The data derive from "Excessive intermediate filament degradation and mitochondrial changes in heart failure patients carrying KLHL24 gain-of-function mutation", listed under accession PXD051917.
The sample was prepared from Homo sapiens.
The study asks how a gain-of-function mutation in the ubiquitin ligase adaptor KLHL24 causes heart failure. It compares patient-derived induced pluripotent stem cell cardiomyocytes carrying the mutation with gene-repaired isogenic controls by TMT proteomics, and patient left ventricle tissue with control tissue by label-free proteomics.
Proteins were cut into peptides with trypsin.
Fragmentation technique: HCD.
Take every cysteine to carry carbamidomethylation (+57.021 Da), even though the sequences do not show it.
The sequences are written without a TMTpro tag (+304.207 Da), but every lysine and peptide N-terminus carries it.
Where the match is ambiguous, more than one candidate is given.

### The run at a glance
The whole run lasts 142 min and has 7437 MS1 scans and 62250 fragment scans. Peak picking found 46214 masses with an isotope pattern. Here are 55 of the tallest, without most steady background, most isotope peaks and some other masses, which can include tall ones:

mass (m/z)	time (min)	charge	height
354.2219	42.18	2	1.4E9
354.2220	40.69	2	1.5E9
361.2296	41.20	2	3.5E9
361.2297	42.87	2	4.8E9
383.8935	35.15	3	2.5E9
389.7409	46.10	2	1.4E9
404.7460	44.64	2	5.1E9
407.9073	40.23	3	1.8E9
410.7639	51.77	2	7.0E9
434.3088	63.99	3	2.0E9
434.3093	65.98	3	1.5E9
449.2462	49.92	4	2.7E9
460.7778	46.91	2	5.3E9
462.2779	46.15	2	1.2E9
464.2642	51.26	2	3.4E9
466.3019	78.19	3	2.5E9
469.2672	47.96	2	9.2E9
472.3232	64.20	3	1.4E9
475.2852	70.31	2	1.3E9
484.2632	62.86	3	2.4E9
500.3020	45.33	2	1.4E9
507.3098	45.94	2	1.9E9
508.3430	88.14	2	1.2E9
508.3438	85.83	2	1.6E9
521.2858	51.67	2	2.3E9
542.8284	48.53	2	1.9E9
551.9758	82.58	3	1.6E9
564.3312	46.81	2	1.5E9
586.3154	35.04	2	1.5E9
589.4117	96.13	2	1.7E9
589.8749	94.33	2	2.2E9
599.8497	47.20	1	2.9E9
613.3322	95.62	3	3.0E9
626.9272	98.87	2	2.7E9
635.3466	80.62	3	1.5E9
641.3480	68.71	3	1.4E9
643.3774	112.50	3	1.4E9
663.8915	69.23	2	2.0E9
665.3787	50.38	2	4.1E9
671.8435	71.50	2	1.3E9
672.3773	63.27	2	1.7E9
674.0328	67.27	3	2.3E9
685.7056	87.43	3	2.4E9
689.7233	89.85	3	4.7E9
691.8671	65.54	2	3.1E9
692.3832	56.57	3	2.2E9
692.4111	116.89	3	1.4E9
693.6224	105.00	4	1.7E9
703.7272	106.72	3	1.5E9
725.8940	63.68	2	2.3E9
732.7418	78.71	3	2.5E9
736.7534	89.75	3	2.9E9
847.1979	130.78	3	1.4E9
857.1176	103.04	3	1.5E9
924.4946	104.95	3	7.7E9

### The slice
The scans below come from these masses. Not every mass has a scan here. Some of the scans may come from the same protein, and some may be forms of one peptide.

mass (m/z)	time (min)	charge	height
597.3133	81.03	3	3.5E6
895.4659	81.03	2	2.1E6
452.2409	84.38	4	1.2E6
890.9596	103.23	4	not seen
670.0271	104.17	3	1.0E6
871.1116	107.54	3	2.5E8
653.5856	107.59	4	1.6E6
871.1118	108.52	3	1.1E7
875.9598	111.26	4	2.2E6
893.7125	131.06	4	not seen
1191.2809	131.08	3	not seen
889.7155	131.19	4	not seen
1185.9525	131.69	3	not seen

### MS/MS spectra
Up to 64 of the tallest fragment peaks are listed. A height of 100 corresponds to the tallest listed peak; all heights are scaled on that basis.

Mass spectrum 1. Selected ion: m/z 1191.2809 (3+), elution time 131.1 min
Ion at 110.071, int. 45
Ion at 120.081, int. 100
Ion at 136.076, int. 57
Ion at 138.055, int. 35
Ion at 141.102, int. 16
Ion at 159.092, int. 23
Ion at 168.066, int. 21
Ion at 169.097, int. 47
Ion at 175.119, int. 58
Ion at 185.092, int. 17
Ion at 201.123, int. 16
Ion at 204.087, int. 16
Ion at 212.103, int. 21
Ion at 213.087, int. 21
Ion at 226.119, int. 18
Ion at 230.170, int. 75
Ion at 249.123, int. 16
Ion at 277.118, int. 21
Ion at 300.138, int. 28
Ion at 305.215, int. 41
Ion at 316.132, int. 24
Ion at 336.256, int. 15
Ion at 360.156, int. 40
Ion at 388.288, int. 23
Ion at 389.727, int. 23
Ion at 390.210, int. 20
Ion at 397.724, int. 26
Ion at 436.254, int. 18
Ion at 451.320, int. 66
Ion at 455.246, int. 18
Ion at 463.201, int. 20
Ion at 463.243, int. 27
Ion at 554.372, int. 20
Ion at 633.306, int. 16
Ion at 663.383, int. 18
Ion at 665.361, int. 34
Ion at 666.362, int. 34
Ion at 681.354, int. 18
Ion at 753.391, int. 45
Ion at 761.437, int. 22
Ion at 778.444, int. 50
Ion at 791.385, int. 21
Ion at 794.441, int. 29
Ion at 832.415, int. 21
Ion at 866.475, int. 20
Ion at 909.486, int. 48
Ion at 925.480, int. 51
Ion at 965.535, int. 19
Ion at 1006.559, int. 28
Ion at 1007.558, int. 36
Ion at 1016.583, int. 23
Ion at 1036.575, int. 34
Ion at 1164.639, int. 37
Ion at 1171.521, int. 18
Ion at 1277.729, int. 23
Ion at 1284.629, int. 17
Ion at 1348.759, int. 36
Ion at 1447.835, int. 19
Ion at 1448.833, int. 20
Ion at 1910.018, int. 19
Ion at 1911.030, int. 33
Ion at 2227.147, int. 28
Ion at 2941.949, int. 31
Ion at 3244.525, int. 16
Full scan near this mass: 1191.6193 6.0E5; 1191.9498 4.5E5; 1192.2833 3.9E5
Match: MTQIM(+15.99)FETFNVPAMYVAIQAVLSLYASGR, 0.98
Explained peaks:
120.081	imm(F)
136.076	imm(Y)
175.119	y1
300.138	PAM internal
305.215	tag ion
390.210	y4
436.254	b1
463.201	PAMY internal
633.306	PAMYVA internal
665.361	b3
666.362	y6
753.391	y7
778.444	b4
866.475	y8
925.480	b5
965.535	y9
1036.575	y10
1164.639	y11
1277.729	y12
1284.629	b8-H2O
1348.759	y13
1447.835	y14
1448.833	y14 isotope
1910.018	y18
1911.030	y18 isotope

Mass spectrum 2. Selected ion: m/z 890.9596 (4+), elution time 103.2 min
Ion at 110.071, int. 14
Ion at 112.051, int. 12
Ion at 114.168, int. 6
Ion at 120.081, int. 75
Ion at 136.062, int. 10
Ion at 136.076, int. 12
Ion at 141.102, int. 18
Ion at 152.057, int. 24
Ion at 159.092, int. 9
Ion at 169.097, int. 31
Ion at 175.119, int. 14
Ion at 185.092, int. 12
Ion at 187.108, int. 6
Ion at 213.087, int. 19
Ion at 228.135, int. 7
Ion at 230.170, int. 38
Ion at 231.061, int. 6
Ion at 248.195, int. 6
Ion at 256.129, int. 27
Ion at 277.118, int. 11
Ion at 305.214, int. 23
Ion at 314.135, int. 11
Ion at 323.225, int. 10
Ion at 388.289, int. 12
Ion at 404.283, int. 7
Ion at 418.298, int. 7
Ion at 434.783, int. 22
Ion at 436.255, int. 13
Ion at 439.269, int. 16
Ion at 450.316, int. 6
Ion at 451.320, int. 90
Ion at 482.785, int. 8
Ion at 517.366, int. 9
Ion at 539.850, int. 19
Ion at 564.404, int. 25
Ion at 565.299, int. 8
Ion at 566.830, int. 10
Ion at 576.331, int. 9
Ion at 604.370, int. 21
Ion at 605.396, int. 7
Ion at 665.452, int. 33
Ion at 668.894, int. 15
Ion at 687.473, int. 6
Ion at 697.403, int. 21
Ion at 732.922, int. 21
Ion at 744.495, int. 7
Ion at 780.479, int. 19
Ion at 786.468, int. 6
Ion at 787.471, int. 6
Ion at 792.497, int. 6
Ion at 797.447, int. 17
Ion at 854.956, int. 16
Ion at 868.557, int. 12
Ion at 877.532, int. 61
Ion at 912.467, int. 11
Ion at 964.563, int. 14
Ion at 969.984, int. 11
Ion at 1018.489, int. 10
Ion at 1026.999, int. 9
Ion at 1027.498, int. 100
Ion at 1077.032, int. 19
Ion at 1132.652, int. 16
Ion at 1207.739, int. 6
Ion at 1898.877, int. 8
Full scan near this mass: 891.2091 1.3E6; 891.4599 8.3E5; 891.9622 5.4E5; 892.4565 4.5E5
Match: MKPIEEGAEDDDDVFEPASPN(+0.98)TLK, 0.99
Explained peaks:
120.081	imm(F)
141.102	PA-CO internal
169.097	PA internal
185.092	SP internal
213.087	PN(+0.98) internal
231.061	DD internal
256.129	PAS internal
277.118	FE internal
305.214	tag ion
314.135	PN(+0.98)T internal
434.783	b2^2+
436.255	b1
439.269	y5^2+
451.320	y1
482.785	y6^2+
539.850	b4^2+
564.404	y2
566.830	y8^2+
604.370	b5^2+
665.452	y3
668.894	b6^2+
697.403	b7^2+
732.922	b8^2+
780.479	y4
797.447	b9^2+
854.956	b10^2+
868.557	b2
877.532	y5
912.467	b11^2+
964.563	y6
969.984	b12^2+
1018.489	b13-H2O^2+
1027.498	b13^2+
1077.032	b14^2+
1132.652	y8
1207.739	b5

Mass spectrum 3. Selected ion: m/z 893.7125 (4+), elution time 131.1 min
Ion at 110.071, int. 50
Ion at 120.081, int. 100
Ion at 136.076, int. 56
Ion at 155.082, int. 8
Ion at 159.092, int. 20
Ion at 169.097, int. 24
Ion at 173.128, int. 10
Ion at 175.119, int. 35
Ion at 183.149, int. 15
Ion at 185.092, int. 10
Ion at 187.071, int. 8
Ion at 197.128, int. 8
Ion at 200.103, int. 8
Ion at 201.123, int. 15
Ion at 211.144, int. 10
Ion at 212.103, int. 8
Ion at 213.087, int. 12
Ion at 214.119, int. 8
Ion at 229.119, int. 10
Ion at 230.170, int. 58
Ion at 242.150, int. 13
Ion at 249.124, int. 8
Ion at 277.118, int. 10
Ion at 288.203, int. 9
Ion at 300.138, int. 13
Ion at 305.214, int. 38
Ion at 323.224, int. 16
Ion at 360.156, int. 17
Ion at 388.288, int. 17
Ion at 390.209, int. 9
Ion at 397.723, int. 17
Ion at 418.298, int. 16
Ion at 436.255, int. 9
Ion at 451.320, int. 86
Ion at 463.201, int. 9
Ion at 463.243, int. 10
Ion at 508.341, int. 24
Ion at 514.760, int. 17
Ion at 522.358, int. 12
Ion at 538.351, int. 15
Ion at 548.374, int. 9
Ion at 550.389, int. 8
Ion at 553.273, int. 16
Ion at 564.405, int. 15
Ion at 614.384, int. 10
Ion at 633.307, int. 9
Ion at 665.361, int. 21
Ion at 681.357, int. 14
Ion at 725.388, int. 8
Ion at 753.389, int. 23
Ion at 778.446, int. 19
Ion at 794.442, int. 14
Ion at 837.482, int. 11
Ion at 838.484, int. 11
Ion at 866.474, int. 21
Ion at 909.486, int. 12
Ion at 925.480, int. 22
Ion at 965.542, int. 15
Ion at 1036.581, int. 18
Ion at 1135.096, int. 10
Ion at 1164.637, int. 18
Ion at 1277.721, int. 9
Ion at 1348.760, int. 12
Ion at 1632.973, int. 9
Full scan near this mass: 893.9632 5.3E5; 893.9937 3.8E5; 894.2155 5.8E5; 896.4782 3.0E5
The same neutral mass as scan 1, in a different charge state and at about the same time. Recurring here: that scan's y4, y7, y8, y9, y10, y11, y12 and y13.
Match: MTQIM(+15.99)FETFNVPAMYVAIQAVLSLYASGR, 0.55; alternatively M(+15.99)TQIMFETFNVPAMYVAIQAVLSLYASGR, 0.40
The site of the modification is ambiguous.
Explained peaks (first sequence):
120.081	imm(F)
136.076	imm(Y)
175.119	y1
300.138	PAM internal
305.214	tag ion
390.209	y4
436.255	b1
463.201	PAMY internal
553.273	y5
633.307	PAMYVA internal
665.361	b3
753.389	y7
778.446	b4
866.474	y8
925.480	b5
965.542	y9
1036.581	y10
1164.637	y11
1277.721	y12
1348.760	y13

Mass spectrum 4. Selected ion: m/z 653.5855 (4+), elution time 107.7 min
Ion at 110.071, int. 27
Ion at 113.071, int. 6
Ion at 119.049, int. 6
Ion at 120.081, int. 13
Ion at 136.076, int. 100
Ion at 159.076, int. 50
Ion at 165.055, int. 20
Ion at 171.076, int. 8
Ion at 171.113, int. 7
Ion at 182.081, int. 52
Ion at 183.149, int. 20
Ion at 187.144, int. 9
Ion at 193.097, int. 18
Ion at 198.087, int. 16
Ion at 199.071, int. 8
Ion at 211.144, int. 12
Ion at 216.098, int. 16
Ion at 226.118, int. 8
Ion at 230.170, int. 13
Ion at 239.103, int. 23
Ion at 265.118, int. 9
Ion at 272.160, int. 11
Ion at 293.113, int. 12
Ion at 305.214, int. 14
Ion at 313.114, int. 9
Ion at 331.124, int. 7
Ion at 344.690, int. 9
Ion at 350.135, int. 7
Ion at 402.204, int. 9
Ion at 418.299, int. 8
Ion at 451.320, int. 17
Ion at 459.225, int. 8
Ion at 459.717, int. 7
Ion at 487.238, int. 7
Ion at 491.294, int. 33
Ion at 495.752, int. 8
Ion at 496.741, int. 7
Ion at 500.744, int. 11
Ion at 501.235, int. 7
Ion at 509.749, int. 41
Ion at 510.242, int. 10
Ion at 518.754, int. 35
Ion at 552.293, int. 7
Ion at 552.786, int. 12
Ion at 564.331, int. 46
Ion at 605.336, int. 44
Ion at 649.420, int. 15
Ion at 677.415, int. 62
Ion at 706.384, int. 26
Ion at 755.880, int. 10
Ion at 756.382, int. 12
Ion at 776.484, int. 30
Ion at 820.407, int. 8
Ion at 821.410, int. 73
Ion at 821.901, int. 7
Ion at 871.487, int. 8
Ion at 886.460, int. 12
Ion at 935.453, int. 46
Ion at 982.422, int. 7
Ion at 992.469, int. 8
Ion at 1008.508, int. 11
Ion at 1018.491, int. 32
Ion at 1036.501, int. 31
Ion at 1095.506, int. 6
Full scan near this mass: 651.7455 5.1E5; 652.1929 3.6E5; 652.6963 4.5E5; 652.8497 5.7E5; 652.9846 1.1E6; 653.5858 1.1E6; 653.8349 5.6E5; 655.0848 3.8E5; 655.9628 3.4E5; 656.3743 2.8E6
Match: TTGIVLDSGDGVTHNVPIYEGY, 0.90
Explained peaks:
110.071	imm(H)
136.076	imm(Y)
182.081	y1
239.103	y2
272.160	TGI internal
305.214	tag ion
350.135	y3-H2O
564.331	b3
649.420	a4
677.415	b4
776.484	b5
886.460	b15^2+

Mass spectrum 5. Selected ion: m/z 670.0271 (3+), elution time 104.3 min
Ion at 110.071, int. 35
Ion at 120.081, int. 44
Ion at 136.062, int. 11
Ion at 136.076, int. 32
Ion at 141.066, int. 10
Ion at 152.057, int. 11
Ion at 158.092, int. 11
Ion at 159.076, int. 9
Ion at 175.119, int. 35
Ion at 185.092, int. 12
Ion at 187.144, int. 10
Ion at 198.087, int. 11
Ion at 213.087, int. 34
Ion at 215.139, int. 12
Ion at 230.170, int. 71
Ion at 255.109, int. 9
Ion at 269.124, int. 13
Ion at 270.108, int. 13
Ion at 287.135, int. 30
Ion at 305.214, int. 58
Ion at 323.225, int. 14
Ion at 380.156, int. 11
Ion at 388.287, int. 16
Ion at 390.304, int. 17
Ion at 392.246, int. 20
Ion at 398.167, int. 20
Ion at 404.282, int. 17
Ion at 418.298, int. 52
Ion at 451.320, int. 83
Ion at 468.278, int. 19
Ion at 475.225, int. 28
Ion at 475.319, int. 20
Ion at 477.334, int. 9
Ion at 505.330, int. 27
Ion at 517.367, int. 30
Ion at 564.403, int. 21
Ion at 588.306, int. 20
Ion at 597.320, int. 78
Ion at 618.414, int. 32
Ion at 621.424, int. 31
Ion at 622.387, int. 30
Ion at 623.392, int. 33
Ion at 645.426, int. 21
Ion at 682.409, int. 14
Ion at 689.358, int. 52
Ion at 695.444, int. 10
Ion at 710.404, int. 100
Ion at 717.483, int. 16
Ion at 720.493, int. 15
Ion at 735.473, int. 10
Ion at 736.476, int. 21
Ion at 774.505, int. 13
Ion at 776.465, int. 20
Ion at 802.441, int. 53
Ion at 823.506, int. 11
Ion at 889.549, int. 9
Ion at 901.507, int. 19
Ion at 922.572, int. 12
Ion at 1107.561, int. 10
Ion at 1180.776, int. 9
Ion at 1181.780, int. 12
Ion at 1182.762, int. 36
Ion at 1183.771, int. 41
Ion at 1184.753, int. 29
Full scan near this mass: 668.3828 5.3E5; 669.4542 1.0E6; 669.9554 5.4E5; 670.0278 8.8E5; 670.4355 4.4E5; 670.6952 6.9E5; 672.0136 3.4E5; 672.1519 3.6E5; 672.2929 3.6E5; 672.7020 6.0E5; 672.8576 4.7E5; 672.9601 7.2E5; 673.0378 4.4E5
Match: YELPDGQVITIGNER, 0.99
Explained peaks:
136.076	imm(Y)
158.092	y1-NH3
175.119	y1
270.108	PDG internal
287.135	y2-NH3
305.214	tag ion
398.167	PDGQ internal
468.278	b1
475.225	y4
588.306	y5
597.320	b2
682.409	a3
689.358	y6
710.404	b3
802.441	y7
901.507	y8
1107.561	b7

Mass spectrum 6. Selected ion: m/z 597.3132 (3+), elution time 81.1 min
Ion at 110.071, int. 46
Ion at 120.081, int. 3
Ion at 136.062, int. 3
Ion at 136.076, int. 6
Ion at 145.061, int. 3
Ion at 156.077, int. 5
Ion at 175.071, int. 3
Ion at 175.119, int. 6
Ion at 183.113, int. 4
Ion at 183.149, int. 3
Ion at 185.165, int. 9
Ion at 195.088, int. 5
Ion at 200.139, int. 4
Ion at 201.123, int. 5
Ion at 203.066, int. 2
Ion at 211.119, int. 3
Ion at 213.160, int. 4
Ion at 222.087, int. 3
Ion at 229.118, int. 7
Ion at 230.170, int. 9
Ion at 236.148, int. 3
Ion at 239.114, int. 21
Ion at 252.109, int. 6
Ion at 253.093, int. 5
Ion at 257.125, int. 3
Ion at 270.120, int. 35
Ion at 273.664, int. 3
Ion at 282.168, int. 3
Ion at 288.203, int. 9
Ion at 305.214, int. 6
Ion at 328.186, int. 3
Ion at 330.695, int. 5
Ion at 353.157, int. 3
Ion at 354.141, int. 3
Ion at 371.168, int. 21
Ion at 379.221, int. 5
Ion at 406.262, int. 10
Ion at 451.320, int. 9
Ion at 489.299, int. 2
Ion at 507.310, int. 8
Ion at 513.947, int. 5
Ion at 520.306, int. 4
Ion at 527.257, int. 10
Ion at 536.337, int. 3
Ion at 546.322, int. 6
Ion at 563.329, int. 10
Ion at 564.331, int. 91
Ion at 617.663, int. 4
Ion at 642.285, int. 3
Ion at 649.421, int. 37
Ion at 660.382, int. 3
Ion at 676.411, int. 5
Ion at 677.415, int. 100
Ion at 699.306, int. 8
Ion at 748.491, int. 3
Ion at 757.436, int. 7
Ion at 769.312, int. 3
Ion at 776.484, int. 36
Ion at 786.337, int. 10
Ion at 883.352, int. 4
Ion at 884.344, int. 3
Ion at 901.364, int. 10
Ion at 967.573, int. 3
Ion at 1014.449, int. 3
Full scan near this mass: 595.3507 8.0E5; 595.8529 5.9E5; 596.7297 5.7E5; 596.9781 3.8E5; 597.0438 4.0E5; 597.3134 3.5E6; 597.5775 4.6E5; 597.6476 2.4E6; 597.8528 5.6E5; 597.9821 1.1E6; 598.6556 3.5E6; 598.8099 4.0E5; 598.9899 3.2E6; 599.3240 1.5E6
Relative to scan 4, the neutral mass is about 821.40 Da lighter. The peaks in common include that scan's b3, b4 and b5.
Match: TTGIVLDSGDGVTHN, 0.99
Explained peaks:
110.071	imm(H)
145.061	SG internal
175.071	DS-CO internal
183.113	VT-H2O internal
185.165	IV-CO internal
201.123	VT internal
203.066	DS internal
211.119	TH-CO internal
213.160	IV internal
229.118	LD internal
239.114	TH internal
252.109	y2-H2O
253.093	y2-NH3
270.120	y2
305.214	tag ion
328.186	VLD internal
353.157	y3-H2O
354.141	y3-NH3
371.168	y3
406.262	b1
489.299	b2-H2O
507.310	b2
527.257	y5
536.337	a3
546.322	b3-H2O
564.331	b3
642.285	y6
649.421	a4
677.415	b4
699.306	y7
748.491	a5
769.312	y8-NH3
776.484	b5
786.337	y8
883.352	y9-H2O
884.344	y9-NH3
901.364	y9
1014.449	y10

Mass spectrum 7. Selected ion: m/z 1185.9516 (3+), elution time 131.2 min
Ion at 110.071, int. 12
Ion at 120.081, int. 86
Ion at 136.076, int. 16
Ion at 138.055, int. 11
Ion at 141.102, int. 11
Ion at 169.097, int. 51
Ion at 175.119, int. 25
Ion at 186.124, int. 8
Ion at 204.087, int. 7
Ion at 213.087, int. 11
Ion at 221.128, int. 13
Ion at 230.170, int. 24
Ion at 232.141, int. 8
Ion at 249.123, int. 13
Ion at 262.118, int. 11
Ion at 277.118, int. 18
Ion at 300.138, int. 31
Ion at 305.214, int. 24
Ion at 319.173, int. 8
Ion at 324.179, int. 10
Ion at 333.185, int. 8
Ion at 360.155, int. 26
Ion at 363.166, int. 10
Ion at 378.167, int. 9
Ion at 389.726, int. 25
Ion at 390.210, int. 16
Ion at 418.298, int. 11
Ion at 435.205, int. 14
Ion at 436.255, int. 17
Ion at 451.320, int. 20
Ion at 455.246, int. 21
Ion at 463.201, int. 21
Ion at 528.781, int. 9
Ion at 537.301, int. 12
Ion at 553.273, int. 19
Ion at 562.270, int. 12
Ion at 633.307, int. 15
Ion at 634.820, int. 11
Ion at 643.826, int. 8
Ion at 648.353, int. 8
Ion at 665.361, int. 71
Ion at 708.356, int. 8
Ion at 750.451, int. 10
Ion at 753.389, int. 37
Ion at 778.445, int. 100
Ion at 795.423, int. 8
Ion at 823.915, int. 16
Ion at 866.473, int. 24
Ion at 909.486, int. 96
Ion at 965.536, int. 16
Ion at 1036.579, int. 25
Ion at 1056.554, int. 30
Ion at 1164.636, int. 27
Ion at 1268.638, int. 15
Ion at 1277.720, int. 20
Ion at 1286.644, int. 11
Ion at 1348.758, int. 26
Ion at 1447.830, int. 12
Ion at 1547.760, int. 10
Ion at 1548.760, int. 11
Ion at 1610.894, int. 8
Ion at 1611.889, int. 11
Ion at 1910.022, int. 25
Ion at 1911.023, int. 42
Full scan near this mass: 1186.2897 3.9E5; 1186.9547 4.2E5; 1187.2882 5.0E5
Relative to scan 1, this peptide measures about 15.99 Da lighter. Shared peaks include scan 1's y8, y9, y10, y11, y12, y13, y14 and y18. Moved by the same mass: that scan's b5 to 909.486.
Match: MTQIMFETFNVPAMYVAIQAVLSLYASGR, 0.99
Explained peaks:
120.081	imm(F)
136.076	imm(Y)
141.102	PA-CO internal
169.097	PA internal
175.119	y1
221.128	TF-CO internal
232.141	y2
249.123	TF internal
262.118	FN internal
277.118	FE internal
300.138	PAM internal
305.214	tag ion
319.173	y3
360.155	FET-H2O internal
363.166	TFN internal
378.167	FET internal
390.210	y4
436.255	b1
463.201	PAMY internal
537.301	b2
553.273	y5
562.270	PAMYV internal
633.307	PAMYVA internal
665.361	b3
750.451	a4
753.389	y7
778.445	b4
866.473	y8
909.486	b5
965.536	y9
1036.579	y10
1056.554	b6
1164.636	y11
1268.638	b8-H2O
1277.720	y12
1286.644	b8
1348.758	y13
1447.830	y14
1547.760	b10
1548.760	b10 isotope
1610.894	y15
1611.889	y15 isotope
1910.022	y18
1911.023	y18 isotope

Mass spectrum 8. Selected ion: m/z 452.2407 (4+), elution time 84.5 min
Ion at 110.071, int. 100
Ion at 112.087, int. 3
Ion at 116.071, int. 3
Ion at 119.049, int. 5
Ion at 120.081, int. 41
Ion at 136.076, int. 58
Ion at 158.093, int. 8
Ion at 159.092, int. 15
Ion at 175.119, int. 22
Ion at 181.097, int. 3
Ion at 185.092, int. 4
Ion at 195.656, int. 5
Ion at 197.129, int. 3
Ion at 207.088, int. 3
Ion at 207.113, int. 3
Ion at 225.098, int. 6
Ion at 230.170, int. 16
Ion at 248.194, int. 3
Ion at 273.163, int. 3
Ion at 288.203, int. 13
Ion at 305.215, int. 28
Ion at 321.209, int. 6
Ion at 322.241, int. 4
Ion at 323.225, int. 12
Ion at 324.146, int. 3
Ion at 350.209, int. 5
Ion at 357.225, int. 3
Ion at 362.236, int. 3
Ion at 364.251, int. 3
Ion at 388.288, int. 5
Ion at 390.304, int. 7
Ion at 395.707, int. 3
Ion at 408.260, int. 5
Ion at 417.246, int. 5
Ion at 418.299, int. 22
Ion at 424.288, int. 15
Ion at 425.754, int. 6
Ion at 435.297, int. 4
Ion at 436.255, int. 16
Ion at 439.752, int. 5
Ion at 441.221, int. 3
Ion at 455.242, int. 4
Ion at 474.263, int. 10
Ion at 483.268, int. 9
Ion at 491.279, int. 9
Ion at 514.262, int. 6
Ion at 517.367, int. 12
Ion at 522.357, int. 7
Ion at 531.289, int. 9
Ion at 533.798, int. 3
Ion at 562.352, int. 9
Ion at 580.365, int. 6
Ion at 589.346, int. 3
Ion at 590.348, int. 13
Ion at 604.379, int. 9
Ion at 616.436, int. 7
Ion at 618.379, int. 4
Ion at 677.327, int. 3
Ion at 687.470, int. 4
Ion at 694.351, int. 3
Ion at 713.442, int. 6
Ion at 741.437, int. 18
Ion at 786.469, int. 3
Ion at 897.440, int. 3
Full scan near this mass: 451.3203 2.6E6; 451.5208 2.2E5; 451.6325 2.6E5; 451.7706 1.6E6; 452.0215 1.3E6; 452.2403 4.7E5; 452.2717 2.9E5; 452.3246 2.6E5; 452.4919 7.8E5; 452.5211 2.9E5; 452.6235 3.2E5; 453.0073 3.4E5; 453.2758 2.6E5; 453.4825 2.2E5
Match: IWHHSFYNELR, 0.99
Explained peaks:
110.071	imm(H)
112.087	imm(R-NH3)
120.081	imm(F)
136.076	imm(Y)
158.093	y1-NH3
159.092	imm(W)
175.119	y1
207.088	HS-H2O internal
225.098	HS internal
288.203	y2
305.215	tag ion
324.146	WH internal
390.304	a1
417.246	y3
418.299	b1
439.752	b4^2+
474.263	b5-H2O^2+
483.268	b5^2+
514.262	y4-NH3
531.289	y4
604.379	b2
677.327	y5-NH3
694.351	y5
713.442	a3
741.437	b3

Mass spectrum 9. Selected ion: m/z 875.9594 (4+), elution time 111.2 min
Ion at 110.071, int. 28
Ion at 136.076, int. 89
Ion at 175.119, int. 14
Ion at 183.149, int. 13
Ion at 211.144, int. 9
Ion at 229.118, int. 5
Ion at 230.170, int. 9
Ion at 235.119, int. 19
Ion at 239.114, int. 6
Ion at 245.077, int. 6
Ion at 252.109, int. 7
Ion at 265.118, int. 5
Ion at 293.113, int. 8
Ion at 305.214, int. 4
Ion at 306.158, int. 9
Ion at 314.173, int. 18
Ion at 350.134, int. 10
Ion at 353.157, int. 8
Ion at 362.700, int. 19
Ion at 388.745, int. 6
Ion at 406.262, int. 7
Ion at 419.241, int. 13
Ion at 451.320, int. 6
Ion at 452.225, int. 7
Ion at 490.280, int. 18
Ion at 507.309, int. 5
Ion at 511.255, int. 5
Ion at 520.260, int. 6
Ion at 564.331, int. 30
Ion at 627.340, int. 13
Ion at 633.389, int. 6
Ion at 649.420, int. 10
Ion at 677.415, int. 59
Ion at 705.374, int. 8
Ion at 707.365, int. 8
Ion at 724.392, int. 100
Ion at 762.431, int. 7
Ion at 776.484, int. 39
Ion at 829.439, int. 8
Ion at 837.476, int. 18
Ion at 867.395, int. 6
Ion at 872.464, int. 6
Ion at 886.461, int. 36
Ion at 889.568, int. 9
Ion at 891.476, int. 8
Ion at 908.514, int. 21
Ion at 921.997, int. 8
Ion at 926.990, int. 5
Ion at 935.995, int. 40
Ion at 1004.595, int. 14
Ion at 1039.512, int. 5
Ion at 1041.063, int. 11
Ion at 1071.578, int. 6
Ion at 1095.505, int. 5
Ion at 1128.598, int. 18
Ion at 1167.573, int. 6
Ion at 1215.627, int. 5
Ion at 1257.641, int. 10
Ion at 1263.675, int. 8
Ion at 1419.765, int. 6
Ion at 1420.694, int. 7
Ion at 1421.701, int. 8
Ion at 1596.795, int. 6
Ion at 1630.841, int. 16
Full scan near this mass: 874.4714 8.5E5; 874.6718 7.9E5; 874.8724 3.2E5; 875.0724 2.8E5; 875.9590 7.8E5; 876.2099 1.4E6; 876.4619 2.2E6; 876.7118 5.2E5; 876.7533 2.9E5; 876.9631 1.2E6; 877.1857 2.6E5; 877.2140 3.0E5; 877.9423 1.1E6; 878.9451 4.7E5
Compared with scan 4, the neutral mass is about 889.50 Da heavier. Recurring here: scan 4's b3, b4, b5 and b15^2+. Shifted by that mass: scan 4's y1 to 1071.578 (y9 here), y2 to 1128.598 (y10 here).
Match: TTGIVLDSGDGVTHNVPIYEGYALPHAIMR, 0.99
Explained peaks:
110.071	imm(H)
136.076	imm(Y)
175.119	y1
183.149	PI-CO internal
211.144	PI internal
229.118	LD internal
235.119	PH internal
239.114	TH internal
252.109	HN internal
265.118	YE-CO internal
293.113	YE internal
305.214	tag ion
306.158	y2
314.173	y5^2+
350.134	YEG internal
353.157	THN internal
362.700	y6^2+
406.262	b1
419.241	y3
452.225	VTHN internal
490.280	y4
507.309	b2
564.331	b3
627.340	y5
649.420	a4
677.415	b4
707.365	y6-NH3
724.392	y6
776.484	b5
829.439	b14^2+
837.476	y7
886.461	b15^2+
889.568	b6
908.514	y8
926.990	b16-H2O^2+
935.995	b16^2+
1004.595	b7
1041.063	b18^2+
1071.578	y9
1128.598	y10
1215.627	b21^2+
1257.641	y11
1263.675	b10
1419.765	b12
1420.694	y12
1421.701	y12 isotope
1630.841	y14

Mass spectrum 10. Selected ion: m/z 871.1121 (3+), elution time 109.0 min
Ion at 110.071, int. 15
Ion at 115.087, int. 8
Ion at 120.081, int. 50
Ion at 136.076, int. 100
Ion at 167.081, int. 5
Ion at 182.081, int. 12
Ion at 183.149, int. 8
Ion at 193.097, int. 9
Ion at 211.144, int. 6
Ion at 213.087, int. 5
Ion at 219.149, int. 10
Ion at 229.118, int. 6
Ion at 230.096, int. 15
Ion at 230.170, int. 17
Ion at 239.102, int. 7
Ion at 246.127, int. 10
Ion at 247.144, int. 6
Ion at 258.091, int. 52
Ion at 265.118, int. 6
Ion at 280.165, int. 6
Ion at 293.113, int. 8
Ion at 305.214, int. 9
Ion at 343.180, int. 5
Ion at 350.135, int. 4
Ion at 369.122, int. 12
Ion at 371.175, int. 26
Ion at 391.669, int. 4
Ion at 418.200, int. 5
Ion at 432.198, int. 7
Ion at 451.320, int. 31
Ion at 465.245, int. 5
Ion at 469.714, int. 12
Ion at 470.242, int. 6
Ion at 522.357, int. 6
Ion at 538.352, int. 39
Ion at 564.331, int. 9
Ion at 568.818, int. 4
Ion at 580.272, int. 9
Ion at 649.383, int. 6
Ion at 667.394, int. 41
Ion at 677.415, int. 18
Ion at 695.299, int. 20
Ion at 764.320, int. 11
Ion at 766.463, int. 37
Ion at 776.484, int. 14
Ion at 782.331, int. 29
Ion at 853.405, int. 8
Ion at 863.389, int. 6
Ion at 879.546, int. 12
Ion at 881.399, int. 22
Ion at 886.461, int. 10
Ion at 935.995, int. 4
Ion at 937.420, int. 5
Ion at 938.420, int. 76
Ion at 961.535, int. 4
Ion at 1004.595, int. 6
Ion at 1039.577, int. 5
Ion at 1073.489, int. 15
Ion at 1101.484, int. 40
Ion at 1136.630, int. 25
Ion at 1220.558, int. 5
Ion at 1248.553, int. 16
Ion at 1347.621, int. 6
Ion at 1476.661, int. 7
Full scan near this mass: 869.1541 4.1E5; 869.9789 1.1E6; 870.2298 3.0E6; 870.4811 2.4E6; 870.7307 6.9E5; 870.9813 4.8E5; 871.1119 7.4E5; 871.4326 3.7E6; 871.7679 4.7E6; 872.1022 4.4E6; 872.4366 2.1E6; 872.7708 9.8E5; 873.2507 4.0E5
The same neutral mass as scan 4, at another charge. The peaks in common include that scan's b3, b4, b5, b15^2+, y1 and y2.
Match: TTGIVLDSGDGVTHNVPIYEGY, 0.90
Explained peaks:
110.071	imm(H)
136.076	imm(Y)
182.081	y1
239.102	y2
305.214	tag ion
350.135	y3-H2O
564.331	b3
677.415	b4
776.484	b5
886.461	b15^2+
935.995	b16^2+
1004.595	b7

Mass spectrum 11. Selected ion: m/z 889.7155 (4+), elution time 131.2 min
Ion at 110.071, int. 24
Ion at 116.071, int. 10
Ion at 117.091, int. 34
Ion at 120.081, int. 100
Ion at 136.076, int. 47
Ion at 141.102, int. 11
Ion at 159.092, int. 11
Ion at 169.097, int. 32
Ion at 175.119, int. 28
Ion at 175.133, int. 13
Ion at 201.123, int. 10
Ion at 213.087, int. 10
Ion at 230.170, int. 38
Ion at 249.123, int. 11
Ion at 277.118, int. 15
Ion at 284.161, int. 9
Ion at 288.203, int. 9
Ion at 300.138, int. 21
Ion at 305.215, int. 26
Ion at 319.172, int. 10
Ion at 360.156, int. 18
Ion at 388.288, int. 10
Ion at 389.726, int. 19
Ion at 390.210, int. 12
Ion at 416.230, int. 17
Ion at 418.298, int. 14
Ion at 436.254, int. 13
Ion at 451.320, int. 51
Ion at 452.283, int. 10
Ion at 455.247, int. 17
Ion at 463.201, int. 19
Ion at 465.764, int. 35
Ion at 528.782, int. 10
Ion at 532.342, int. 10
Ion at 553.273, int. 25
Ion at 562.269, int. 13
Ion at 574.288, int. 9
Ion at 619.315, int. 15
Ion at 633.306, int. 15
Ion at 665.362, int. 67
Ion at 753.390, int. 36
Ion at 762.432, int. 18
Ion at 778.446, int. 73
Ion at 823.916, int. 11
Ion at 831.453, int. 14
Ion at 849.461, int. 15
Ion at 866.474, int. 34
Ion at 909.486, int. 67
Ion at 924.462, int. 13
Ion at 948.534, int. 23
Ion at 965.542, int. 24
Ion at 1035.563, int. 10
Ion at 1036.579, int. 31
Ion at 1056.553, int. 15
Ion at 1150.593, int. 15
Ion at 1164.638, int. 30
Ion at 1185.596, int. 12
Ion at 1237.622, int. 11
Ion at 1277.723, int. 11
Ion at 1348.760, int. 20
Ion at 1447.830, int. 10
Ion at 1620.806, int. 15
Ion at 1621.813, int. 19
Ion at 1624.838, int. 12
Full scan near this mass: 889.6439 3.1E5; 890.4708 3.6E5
The same neutral mass as scan 7, in a different charge state and at about the same time. The peaks in common include that scan's y7, y8, y9, y10, y11, y12, y13 and y14.
Match: MTQIMFETFNVPAMYVAIQAVLSLYASGR, 0.99
Explained peaks:
120.081	imm(F)
136.076	imm(Y)
141.102	PA-CO internal
169.097	PA internal
175.119	y1
201.123	LS internal
249.123	TF internal
277.118	FE internal
300.138	PAM internal
305.215	tag ion
319.172	y3
390.210	y4
436.254	b1
463.201	PAMY internal
553.273	y5
562.269	PAMYV internal
633.306	PAMYVA internal
665.362	b3
753.390	y7
778.446	b4
866.474	y8
909.486	b5
965.542	y9
1036.579	y10
1056.553	b6
1164.638	y11
1185.596	b7
1277.723	y12
1348.760	y13
1447.830	y14

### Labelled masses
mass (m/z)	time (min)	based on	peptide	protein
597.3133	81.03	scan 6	TTGIVLDSGDGVTHN	ACTA2 (or a close relative)
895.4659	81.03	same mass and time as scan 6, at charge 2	TTGIVLDSGDGVTHN	ACTA2 (or a close relative)
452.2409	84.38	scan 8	IWHHSFYNELR	ACTA2 (or a close relative)
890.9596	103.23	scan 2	MKPIEEGAEDDDDVFEPASPN(+0.98)TLK	POPDC1
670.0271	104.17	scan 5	YELPDGQVITIGNER	ACTA2 (or a close relative)
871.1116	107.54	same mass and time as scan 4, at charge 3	TTGIVLDSGDGVTHNVPIYEGY	ACTA2 (or a close relative)
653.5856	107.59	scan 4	TTGIVLDSGDGVTHNVPIYEGY	ACTA2 (or a close relative)
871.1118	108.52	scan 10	TTGIVLDSGDGVTHNVPIYEGY	ACTA2 (or a close relative)
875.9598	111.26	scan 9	TTGIVLDSGDGVTHNVPIYEGYALPHAIMR	ACTA2 (or a close relative)
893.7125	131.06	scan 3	MTQIM(+15.99)FETFNVPAMYVAIQAVLSLYASGR (site uncertain)	ACTA2 (or a close relative)
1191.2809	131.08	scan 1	MTQIM(+15.99)FETFNVPAMYVAIQAVLSLYASGR	ACTA2 (or a close relative)
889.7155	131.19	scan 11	MTQIMFETFNVPAMYVAIQAVLSLYASGR	ACTA2 (or a close relative)
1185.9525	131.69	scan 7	MTQIMFETFNVPAMYVAIQAVLSLYASGR	ACTA2 (or a close relative)

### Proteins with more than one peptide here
- Scans 1, 3, 4, 5, 6, 7, 8, 9, 10 and 11: 6 peptides of Actin, aortic smooth muscle (ACTA2, P62736). These scans cover residues 87-97, 121-179 and 242-256 of its 377 residues. Each could also come from a close relative.